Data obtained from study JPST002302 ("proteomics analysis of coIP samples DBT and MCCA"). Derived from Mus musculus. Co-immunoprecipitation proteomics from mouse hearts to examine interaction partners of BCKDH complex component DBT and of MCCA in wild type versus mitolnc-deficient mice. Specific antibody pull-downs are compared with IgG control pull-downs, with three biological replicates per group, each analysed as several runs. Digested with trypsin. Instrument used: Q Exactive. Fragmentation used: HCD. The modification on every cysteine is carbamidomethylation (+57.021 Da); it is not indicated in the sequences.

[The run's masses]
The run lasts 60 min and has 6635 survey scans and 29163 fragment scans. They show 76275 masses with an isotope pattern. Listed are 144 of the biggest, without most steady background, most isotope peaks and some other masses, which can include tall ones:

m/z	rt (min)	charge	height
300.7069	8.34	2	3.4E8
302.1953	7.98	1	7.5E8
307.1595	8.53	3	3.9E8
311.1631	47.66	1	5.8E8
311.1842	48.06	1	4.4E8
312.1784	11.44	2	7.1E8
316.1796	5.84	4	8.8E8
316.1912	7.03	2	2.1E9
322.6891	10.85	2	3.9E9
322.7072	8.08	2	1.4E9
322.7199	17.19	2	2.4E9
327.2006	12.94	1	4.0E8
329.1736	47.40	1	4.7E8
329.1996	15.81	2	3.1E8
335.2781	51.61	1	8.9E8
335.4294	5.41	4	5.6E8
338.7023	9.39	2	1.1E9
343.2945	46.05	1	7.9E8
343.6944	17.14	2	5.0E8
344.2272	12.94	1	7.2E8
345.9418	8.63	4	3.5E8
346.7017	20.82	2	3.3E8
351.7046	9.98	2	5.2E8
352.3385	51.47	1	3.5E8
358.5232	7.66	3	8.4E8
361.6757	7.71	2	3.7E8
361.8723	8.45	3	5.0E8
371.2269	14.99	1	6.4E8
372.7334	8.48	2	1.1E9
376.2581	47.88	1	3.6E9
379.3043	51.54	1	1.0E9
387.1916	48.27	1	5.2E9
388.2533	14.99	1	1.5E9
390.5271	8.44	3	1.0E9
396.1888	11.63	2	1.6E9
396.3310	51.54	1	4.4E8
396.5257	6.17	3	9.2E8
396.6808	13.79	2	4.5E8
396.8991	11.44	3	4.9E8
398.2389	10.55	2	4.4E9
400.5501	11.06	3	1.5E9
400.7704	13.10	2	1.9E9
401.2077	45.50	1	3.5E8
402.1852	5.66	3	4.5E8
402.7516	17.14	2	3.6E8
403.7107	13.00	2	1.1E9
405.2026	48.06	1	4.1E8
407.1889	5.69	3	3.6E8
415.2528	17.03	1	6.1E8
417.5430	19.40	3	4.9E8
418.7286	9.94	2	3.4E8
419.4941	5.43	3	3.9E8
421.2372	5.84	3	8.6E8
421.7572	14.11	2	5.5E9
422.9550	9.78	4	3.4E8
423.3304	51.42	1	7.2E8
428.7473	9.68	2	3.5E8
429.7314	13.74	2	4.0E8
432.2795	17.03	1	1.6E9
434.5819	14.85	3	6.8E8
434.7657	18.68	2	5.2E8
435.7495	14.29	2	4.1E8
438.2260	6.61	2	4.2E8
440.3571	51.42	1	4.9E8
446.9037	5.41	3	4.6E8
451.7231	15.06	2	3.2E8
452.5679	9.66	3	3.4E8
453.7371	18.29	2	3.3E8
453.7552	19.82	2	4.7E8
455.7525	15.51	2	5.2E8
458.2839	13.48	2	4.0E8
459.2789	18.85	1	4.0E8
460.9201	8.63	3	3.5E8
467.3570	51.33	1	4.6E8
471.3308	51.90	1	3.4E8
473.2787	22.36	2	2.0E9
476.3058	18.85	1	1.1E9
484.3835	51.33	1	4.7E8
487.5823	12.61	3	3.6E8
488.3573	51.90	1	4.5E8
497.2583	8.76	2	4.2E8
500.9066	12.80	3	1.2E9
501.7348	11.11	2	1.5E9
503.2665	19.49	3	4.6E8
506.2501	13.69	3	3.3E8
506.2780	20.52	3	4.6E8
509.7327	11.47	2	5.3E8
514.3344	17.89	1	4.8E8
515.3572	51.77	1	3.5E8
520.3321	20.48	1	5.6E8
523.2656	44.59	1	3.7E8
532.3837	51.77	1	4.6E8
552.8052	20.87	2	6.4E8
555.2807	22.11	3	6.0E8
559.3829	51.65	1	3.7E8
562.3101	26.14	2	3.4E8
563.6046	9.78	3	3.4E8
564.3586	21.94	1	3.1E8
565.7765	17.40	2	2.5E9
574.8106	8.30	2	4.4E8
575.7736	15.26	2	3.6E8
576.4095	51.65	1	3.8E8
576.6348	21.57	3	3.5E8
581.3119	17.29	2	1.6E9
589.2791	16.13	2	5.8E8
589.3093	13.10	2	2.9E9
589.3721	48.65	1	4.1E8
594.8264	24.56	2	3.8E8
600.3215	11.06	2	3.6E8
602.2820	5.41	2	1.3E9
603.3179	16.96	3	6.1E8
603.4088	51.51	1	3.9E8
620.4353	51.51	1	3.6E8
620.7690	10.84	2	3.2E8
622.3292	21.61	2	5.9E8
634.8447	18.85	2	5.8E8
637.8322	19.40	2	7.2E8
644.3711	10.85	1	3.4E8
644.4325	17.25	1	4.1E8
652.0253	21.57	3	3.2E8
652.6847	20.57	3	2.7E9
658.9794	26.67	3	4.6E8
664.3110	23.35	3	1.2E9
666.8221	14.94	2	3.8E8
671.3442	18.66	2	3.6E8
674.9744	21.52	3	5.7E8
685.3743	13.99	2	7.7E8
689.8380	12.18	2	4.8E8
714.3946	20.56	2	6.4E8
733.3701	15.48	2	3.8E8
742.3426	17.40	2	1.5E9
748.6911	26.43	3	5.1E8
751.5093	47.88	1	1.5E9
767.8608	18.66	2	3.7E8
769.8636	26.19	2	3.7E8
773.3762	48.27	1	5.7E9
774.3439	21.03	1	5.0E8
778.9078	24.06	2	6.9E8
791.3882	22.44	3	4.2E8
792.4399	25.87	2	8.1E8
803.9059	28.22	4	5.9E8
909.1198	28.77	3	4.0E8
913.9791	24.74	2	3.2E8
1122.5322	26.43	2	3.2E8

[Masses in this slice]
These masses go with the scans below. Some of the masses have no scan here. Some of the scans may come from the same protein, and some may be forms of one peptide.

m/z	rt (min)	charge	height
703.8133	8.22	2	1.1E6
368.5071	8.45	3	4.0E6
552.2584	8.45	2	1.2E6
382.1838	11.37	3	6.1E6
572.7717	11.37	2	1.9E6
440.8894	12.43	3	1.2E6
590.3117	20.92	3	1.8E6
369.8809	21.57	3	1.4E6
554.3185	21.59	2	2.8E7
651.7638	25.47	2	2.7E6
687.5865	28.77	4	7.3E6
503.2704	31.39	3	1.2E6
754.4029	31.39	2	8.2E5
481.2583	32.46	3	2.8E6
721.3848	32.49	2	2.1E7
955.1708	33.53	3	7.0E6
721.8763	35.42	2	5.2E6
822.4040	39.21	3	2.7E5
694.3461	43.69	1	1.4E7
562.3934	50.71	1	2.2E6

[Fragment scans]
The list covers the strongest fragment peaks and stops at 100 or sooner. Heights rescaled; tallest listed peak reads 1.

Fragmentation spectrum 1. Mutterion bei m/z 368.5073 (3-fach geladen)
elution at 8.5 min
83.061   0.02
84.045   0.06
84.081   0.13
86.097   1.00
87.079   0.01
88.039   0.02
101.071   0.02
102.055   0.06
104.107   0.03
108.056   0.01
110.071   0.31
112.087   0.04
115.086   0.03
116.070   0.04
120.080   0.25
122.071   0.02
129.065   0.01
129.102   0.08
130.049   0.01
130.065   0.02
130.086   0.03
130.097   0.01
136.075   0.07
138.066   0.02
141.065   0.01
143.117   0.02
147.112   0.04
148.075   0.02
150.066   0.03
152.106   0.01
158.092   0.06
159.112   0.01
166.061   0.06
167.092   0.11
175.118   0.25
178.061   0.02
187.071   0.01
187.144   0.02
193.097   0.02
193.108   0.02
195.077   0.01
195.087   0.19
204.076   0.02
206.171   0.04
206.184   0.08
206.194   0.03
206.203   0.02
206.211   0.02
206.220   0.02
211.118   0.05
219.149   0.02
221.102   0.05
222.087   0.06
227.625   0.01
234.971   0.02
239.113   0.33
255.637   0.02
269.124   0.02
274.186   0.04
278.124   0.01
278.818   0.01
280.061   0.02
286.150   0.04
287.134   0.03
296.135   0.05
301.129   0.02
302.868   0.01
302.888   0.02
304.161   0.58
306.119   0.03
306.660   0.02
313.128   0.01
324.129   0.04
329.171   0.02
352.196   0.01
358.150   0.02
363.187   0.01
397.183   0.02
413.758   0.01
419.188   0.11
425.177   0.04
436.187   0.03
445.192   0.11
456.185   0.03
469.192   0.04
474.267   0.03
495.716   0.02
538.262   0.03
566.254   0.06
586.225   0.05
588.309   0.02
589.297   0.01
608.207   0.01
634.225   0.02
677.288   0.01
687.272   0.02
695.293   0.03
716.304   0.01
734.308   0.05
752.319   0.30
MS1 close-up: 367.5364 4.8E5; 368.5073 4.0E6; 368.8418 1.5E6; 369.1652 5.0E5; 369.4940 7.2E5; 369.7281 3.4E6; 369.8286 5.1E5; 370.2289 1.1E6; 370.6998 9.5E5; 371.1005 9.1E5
Call: ITHGQ(deam)FDER
Posterior probability: 99%
Annotated peaks:
86.097	imm. L/I
304.161	y2
239.113	TH internal
110.071	imm. H
752.319	y6
175.118	y1
120.080	imm. F
195.087	HG internal
167.092	HG-28 internal
445.192	y7^2+
419.188	y3
84.045	imm. E-18
102.055	imm. E
566.254	y4
158.092	y1-17
296.135	THG internal
211.118	TH-28 internal
734.308	y6-18
221.102	TH-18 internal
112.087	imm. R-17
324.129	HGQ(deam) internal
425.177	THGQ(deam) internal
286.150	y2-18
695.293	y5
436.187	y7-18^2+
538.262	b5
287.134	y2-17
495.716	y8^2+
88.039	imm. D
187.144	a2
352.196	b3
278.124	THG-18 internal
677.288	y5-18
187.071	GQ(deam) internal

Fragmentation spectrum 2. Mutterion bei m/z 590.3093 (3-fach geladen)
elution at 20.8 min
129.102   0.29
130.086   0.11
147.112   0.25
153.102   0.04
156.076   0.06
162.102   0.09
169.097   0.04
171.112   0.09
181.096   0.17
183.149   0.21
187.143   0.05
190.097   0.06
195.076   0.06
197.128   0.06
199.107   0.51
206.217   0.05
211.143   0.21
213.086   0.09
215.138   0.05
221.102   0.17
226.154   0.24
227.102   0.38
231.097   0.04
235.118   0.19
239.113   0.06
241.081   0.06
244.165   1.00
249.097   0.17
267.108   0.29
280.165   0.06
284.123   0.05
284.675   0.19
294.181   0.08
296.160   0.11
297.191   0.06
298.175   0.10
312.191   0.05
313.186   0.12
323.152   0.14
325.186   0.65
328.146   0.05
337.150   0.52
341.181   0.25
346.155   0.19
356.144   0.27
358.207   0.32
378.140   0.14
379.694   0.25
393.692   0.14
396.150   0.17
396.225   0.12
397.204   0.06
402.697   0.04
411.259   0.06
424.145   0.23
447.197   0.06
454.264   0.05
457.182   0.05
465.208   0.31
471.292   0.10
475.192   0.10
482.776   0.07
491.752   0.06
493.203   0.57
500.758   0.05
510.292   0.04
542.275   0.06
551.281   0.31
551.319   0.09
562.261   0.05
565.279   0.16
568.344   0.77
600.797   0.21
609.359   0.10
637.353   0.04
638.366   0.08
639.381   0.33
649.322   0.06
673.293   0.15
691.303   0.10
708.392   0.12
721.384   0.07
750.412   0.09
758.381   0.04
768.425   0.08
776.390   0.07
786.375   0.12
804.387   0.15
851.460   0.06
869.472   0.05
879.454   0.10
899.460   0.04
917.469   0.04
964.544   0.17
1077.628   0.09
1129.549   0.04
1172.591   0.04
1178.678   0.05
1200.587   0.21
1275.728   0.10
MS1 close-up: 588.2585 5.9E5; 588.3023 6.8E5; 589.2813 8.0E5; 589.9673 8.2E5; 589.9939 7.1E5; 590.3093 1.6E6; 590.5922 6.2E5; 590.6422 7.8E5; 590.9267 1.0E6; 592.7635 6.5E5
Call: no reliable match

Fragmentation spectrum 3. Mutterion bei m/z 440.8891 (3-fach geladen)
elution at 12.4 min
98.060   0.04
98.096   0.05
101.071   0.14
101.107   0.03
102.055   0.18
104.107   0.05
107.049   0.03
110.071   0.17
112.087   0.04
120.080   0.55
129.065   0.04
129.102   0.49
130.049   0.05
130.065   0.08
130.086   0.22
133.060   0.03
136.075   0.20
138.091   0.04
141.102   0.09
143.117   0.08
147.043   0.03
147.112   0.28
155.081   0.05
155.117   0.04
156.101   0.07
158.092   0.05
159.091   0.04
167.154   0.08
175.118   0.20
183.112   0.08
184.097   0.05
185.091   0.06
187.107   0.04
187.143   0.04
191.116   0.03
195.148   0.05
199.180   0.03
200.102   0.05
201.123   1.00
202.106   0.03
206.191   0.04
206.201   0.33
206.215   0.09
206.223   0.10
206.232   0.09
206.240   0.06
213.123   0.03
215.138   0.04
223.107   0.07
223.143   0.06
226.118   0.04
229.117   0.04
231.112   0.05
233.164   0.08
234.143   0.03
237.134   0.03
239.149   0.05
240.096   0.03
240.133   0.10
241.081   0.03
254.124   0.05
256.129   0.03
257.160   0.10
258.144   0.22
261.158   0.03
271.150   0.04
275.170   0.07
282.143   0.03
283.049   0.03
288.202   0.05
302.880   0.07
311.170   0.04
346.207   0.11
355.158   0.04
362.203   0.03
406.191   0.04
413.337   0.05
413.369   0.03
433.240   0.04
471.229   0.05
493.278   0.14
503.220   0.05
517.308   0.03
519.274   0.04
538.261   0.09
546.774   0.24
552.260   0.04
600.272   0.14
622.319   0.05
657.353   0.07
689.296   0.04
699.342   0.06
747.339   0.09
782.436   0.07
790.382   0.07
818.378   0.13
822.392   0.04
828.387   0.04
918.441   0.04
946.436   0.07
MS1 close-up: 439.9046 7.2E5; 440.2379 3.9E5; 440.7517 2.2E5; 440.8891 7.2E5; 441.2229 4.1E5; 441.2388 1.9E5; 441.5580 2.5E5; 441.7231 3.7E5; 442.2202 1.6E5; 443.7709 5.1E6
Call: DLNRAEEFAQK
Posterior probability: 99%
Annotated peaks:
201.123	a2
120.080	imm. F
129.102	y1-18
147.112	y1
546.774	y9^2+
258.144	y2-17
130.086	y1-17
102.055	imm. E
101.071	imm. Q
493.278	y4
346.207	y3
257.160	y2-18
538.261	y9-17^2+
275.170	y2
699.342	b6
471.229	NRAE internal
622.319	y5
828.387	b7
229.117	b2
112.087	imm. R-17
138.091	y2^2+
822.392	y7
101.107	imm. K

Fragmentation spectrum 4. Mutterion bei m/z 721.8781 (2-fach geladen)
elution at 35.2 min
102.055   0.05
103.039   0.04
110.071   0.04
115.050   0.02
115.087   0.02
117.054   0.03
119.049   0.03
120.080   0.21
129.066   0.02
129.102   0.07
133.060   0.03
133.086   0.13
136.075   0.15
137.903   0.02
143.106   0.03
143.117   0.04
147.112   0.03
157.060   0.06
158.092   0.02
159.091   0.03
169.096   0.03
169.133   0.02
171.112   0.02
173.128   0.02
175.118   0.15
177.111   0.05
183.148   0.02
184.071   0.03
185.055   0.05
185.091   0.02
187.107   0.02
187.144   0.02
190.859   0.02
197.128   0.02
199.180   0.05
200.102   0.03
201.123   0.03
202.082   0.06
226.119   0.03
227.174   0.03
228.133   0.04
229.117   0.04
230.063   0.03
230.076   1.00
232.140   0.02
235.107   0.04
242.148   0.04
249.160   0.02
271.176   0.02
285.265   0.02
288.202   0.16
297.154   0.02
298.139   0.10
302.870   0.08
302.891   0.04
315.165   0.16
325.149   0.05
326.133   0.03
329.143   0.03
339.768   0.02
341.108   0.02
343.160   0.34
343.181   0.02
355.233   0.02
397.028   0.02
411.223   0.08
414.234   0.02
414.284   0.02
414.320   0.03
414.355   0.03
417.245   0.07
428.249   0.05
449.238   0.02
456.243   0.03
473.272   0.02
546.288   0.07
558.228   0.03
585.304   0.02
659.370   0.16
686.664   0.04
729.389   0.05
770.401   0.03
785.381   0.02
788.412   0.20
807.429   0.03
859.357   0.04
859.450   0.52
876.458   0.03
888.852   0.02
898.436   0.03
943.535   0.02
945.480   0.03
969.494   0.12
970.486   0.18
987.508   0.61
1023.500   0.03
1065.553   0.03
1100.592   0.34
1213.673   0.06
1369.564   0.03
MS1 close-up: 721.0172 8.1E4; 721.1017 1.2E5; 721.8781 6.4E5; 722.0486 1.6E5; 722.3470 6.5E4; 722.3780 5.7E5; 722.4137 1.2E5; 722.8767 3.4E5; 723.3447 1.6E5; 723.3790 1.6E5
Call: NN(deam)LLQAELEELR
Posterior probability: 75%
Other possibilities: N(deam)NLLQAELEELR (20%)
Too few site-determining ions to place the modification firmly.
Annotated peaks for the leading candidate:
230.076	b2
987.508	y8
859.450	y7
1100.592	y9
343.160	b3
788.412	y6
970.486	y8-17
315.165	a3
659.370	y5
288.202	y2
175.118	y1
969.494	y8-18
546.288	y4
417.245	y3
202.082	a2
1213.673	y10
325.149	b3-18
199.180	LL-28 internal
428.249	a4
102.055	imm. E
229.117	N(deam)L internal
242.148	LQ internal
201.123	N(deam)L-28 internal
326.133	b3-17
329.143	QAE internal
456.243	b4
770.401	y6-18
227.174	LL internal
200.102	QA internal
355.233	LLQ internal
271.176	y2-17
158.092	y1-17

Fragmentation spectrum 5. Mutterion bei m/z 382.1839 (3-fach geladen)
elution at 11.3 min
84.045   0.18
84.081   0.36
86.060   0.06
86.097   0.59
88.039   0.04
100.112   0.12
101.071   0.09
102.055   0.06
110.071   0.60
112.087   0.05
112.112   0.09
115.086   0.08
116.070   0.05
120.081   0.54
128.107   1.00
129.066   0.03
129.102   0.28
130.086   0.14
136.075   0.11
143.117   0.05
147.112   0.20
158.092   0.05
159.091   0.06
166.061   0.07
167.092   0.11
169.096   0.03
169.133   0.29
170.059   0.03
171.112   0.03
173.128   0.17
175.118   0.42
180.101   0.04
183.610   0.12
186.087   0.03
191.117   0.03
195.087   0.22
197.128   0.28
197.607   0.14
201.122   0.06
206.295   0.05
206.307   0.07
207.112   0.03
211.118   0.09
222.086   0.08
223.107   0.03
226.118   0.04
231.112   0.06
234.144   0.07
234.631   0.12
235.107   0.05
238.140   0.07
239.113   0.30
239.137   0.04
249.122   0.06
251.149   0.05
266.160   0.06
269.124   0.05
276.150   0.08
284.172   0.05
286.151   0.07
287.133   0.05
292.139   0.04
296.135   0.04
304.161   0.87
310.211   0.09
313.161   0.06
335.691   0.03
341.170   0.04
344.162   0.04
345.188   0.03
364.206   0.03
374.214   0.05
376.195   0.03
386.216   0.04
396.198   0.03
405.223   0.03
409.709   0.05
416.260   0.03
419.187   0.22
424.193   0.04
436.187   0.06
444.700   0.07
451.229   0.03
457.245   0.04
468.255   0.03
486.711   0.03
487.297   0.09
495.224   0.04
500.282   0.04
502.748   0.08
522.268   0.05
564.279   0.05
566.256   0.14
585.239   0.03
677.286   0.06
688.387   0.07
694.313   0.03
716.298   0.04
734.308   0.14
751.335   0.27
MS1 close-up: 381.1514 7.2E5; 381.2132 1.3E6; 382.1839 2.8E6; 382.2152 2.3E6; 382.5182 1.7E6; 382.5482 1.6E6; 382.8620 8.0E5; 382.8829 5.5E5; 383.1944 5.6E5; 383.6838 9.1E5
Compared with scan 1, the neutral mass is about 41.03 Da heavier. The peaks in common include that scan's y1, y2, y3 and y4.
Call: (ac)-ITHGQFDER
Posterior probability: 90%
Annotated peaks:
128.107	a1
304.161	y2
110.071	imm. H
86.097	imm. L/I
120.081	imm. F
175.118	y1
239.113	TH internal
751.335	y6
195.087	HG internal
419.187	y3
84.045	imm. E-18
197.607	b3^2+
566.256	y4
734.308	y6-17
167.092	HG-28 internal
211.118	TH-28 internal
101.071	imm. Q
444.700	y7^2+
286.151	y2-18
677.286	y5-17
102.055	imm. E
436.187	y7-17^2+
112.087	imm. R-17
158.092	y1-17
287.133	y2-17
296.135	THG internal
239.137	b2-18
88.039	imm. D
226.118	b4^2+
495.224	y8^2+
424.193	THGQ internal
376.195	b3-18
186.087	GQ internal
694.313	y5
486.711	y8-17^2+
451.229	b4

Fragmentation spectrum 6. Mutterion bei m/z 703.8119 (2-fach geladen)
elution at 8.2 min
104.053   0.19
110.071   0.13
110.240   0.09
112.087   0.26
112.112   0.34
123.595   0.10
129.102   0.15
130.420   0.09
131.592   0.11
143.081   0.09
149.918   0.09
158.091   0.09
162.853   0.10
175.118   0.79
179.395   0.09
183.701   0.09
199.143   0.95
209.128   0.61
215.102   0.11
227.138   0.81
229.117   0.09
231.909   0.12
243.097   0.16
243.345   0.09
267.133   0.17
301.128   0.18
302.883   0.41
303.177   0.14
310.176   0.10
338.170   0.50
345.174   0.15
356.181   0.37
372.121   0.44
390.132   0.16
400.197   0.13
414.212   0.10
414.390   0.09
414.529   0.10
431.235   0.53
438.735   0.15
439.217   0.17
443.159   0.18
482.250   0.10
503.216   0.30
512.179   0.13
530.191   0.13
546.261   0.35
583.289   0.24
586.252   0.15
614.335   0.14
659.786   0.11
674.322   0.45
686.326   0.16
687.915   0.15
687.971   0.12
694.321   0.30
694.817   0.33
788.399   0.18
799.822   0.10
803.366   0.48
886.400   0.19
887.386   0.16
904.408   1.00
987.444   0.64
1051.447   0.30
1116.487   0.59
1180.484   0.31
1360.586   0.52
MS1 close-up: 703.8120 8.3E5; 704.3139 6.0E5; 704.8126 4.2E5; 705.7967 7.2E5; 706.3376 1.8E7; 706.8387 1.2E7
Call: (+26)-LSEM(ox)TEQDQQR
Posterior probability: 90%
Annotated peaks:
904.408	y7
199.143	a2
227.138	b2
175.118	y1
987.444	y8-64
209.128	b2-18
1116.487	y9-64
431.235	y3
338.170	b3-18
803.366	y6
674.322	y5
356.181	b3
546.261	y4
112.112	a1
1180.484	y9
1051.447	y8
503.216	b4
112.087	imm. R-17
886.400	y7-18
104.053	imm. M
439.217	b4-64
887.386	y7-17
586.252	b5-18
303.177	y2
414.212	y3-17
158.091	y1-17

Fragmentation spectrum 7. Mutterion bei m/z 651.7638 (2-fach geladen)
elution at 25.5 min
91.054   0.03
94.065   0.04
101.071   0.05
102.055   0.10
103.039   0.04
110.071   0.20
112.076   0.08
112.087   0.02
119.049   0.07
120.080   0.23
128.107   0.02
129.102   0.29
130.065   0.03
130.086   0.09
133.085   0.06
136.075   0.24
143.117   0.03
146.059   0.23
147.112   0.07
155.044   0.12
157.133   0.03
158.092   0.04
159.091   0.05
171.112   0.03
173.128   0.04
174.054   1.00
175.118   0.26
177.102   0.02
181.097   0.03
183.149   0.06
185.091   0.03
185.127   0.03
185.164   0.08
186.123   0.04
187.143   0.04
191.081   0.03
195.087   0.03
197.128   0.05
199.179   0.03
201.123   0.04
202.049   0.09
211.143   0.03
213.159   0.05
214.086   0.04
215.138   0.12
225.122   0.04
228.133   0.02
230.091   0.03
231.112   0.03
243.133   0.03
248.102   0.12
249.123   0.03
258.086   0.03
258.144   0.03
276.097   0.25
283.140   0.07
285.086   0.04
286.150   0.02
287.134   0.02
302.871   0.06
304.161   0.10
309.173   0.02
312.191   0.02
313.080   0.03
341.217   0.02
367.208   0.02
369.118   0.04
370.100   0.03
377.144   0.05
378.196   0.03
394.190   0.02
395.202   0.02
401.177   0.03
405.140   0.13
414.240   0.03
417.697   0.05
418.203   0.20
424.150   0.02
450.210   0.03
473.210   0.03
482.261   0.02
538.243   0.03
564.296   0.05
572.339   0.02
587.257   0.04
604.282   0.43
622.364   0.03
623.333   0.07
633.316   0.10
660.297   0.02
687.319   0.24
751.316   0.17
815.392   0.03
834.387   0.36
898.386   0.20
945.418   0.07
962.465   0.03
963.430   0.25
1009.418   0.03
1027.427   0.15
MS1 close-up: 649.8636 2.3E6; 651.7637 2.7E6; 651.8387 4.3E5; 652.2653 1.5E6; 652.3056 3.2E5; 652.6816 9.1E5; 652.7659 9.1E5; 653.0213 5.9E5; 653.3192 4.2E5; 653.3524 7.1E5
Call: GW(diox)EFM(ox)WNER
Posterior probability: 90%
Annotated peaks:
604.282	y4
834.387	y6-64
175.118	y1
276.097	b2
963.430	y7-64
687.319	y5-64
120.080	imm. F
418.203	y3
898.386	y6
751.316	y5
1027.427	y7
405.140	b3
248.102	a2
102.055	imm. E
304.161	y2
159.091	imm. W
377.144	a3
587.257	y4-17
158.092	y1-17
401.177	y3-17
1009.418	y7-18
258.086	b2-18
112.087	imm. R-17
424.150	EFM(ox) internal
287.134	y2-17
286.150	y2-18

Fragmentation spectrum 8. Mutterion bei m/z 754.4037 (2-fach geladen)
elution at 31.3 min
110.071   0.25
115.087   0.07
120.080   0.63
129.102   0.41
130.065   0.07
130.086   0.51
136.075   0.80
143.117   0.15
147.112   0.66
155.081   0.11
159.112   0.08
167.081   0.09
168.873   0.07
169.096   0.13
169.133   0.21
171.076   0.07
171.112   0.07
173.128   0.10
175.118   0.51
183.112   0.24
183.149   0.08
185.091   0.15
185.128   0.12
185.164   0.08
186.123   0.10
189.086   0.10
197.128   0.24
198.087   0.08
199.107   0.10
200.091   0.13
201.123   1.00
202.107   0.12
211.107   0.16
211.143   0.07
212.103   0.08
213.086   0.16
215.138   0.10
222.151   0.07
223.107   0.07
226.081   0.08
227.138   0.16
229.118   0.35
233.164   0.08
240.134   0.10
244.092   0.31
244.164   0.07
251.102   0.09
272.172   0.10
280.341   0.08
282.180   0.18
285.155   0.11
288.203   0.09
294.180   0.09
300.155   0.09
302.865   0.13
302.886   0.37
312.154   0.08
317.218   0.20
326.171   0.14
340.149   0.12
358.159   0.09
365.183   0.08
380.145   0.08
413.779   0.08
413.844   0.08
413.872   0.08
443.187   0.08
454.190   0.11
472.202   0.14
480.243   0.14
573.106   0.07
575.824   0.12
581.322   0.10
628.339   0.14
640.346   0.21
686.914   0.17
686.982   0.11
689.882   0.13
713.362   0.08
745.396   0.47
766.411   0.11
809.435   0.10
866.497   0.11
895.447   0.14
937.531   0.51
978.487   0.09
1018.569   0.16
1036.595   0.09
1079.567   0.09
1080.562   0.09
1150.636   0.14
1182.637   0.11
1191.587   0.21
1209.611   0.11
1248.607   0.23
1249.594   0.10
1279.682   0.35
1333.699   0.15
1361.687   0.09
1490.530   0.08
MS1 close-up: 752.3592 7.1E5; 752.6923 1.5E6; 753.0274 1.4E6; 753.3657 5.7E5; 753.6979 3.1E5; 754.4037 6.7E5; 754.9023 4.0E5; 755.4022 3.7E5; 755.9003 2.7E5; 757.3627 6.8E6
Call: EVENVAITALEGLK and a sodium ion in place of a proton (+21.982 Da), position not fixed by the fragments
Posterior probability: 90%
Annotated peaks:
201.123	a2
147.112	y1
130.086	y1-17
937.531	y9
745.396	precursor-18^2+
129.102	y1-18
229.118	b2
1279.682	y12
1248.607	b12
1191.587	b11
640.346	y12^2+
317.218	y3
211.107	b2-18
1333.699	a13
472.202	b4
1150.636	y11
689.882	y13^2+
575.824	y11^2+
340.149	b3-18
454.190	b4-18
285.155	NVA internal
866.497	y8
581.322	y5
1036.595	y10
1361.687	b13
358.159	b3

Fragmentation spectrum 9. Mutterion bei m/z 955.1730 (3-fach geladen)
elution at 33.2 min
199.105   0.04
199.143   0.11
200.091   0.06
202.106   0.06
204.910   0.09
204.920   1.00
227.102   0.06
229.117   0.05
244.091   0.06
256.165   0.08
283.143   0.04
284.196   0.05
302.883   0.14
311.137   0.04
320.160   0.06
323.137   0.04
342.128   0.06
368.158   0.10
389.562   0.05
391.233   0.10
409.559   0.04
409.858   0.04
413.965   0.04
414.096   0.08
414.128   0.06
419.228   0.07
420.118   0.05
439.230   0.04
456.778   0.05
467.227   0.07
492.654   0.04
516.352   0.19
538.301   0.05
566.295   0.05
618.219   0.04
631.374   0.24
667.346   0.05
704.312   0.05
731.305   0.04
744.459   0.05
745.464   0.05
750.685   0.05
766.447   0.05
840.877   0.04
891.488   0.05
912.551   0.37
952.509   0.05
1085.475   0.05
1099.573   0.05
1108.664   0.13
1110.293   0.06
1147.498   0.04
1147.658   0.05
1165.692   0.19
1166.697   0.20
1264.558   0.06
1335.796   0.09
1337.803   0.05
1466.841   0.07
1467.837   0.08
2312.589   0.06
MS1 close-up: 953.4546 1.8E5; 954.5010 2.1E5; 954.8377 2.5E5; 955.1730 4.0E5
Call: unassigned

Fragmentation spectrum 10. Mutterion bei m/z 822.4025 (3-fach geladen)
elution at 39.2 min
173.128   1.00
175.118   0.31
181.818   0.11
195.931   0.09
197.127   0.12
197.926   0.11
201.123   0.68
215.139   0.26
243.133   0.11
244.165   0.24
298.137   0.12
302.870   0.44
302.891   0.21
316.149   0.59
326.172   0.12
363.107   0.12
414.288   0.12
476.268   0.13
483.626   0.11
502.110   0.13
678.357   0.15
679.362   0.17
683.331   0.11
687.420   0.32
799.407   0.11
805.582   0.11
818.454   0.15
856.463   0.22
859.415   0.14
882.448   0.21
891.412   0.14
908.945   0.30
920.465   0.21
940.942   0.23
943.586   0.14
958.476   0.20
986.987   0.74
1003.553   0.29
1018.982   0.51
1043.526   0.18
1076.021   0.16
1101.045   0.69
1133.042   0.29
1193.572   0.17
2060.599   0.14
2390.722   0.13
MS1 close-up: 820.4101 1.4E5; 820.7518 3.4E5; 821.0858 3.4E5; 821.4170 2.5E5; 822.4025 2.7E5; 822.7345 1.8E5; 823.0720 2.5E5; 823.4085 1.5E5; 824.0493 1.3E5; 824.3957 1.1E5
Call: TVDIGVVTAEDALNYGFSGVM(ox)LR + a sodium ion in place of a proton (+21.982 Da) (site open)
Posterior probability: 40%
Other possibilities: none of these (60%)
Annotated peaks:
173.128	a2
986.987	y19-64^2+
1101.045	y21-64^2+
201.123	b2
316.149	b3
1018.982	y19^2+
175.118	y1
908.945	y17-64^2+
1133.042	y21^2+
940.942	y17^2+
882.448	y8
1193.572	b12
818.454	y8-64
678.357	y6
859.415	y16-64^2+
891.412	y16^2+
298.137	b3-18

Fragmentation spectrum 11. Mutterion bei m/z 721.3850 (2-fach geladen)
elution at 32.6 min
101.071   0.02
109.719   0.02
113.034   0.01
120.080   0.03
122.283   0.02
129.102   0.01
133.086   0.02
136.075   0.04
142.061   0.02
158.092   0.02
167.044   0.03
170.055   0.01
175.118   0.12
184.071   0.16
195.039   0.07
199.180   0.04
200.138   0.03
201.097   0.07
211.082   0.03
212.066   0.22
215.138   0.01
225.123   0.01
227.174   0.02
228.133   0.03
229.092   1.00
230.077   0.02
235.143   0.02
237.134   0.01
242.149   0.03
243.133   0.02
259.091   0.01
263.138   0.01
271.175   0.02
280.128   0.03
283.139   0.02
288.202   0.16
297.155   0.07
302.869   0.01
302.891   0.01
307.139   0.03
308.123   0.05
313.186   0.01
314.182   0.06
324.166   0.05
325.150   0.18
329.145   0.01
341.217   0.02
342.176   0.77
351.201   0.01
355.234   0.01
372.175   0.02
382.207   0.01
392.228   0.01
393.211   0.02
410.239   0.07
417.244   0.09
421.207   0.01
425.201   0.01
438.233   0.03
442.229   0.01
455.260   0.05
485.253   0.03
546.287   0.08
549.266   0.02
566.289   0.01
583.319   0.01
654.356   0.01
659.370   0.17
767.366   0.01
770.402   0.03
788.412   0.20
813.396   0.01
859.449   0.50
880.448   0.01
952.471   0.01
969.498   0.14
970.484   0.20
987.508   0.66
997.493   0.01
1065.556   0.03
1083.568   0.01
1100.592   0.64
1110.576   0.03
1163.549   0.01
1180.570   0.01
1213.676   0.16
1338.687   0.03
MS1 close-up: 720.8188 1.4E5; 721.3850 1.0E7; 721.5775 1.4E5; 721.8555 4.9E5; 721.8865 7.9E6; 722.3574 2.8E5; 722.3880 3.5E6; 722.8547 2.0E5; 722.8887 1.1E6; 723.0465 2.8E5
Call: NNLLQAELEELR
Posterior probability: 99%
Annotated peaks:
229.092	b2
342.176	b3
987.508	y8
1100.592	y9
859.449	y7
212.066	b2-17
970.484	y8-17
788.412	y6
325.150	b3-17
659.370	y5
1213.676	y10
288.202	y2
969.498	y8-18
175.118	y1
417.244	y3
546.287	y4
201.097	a2
314.182	a3
455.260	b4
324.166	b3-18
199.180	LL-28 internal
200.138	NL-28 internal
438.233	b4-17
485.253	y8-18^2+
770.402	y6-18
228.133	NL internal
242.149	LQ internal
211.082	b2-18
341.217	NLL internal
271.175	y2-17
101.071	imm. Q
227.174	LL internal
372.175	ELE internal
158.092	y1-17
243.133	EL internal
442.229	LQAE internal
329.145	QAE internal
1083.568	y9-17
566.289	b5-17
313.186	LQA internal
355.234	LLQ internal
215.138	EL-28 internal
654.356	b6
225.123	EL-18 internal
583.319	b5
259.091	EE internal

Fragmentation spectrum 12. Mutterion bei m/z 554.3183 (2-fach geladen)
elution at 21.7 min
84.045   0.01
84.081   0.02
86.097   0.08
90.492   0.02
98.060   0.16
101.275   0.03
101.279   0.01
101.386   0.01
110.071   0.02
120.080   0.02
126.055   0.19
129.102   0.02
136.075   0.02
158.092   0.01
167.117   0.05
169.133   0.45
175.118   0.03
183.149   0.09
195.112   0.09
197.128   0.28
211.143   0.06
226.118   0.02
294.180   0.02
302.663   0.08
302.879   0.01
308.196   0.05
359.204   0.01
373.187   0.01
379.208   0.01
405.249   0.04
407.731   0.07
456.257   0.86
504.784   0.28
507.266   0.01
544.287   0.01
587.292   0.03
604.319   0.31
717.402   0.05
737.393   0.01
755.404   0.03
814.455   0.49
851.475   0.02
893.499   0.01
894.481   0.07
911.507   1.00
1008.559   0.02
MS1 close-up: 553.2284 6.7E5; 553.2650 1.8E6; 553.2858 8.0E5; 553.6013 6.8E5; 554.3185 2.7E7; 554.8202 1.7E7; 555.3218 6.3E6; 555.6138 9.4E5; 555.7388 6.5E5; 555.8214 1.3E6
Call: VPPPLPQFGR
Posterior probability: 99%
Annotated peaks:
911.507	y8
456.257	y8^2+
814.455	y7
169.133	a2
604.319	y5
197.128	b2
504.784	y9^2+
183.149	PL-28 internal
195.112	PP internal
86.097	imm. L/I
302.663	y5^2+
407.731	y7^2+
894.481	y8-17
211.143	PL internal
167.117	PP-28 internal
717.402	y6
308.196	PPL internal
405.249	PPPL internal
587.292	y5-17
175.118	y1
1008.559	y9
294.180	b3
226.118	PQ internal
120.080	imm. F
158.092	y1-17
379.208	y3
373.187	PQF internal
359.204	y6^2+
507.266	y4
84.045	imm. Q-17

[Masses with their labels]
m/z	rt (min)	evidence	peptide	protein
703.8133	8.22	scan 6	(+26)-LSEM(ox)TEQDQQR	Ckmt2
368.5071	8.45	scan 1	ITHGQ(deam)FDER	Ckmt2
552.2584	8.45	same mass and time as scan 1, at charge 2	ITHGQ(deam)FDER	Ckmt2
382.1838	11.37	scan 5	(ac)-ITHGQFDER	Ckmt2
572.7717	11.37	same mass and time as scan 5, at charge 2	(ac)-ITHGQFDER	Ckmt2
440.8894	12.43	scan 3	DLNRAEEFAQK	Dhdh
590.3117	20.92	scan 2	unknown	-
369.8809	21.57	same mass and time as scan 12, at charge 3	VPPPLPQFGR	Ckmt2
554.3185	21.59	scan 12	VPPPLPQFGR	Ckmt2
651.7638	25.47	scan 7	GW(diox)EFM(ox)WNER	Ckmt2 (or a close relative)
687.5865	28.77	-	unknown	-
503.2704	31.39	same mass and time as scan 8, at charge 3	EVENVAITALEGLK plus a sodium ion in place of a proton (+21.982 Da), site not determined	Ckmt2
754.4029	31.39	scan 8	EVENVAITALEGLK plus a sodium ion in place of a proton (+21.982 Da), site not determined	Ckmt2
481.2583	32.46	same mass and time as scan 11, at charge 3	NNLLQAELEELR	Myh6 (or a close relative)
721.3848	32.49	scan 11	NNLLQAELEELR	Myh6 (or a close relative)
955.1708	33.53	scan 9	unknown	-
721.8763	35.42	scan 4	NN(deam)LLQAELEELR (site uncertain)	Myh6 (or a close relative)
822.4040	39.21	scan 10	TVDIGVVTAEDALNYGFSGVM(ox)LR with a sodium ion in place of a proton (+21.982 Da) (unlocalised) (only a guess)	Ndufs2, if the peptide is right
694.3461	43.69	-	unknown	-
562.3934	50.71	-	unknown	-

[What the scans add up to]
- Scans 1, 5, 6, 7, 8 and 12: 5 peptides of Creatine kinase S-type, mitochondrial (Ckmt2, Q6P8J7). These scans cover residues 150-158, 187-200, 210-220, 302-310 and 409-418 of its 419 residues. 1 of the peptides could also come from a close relative.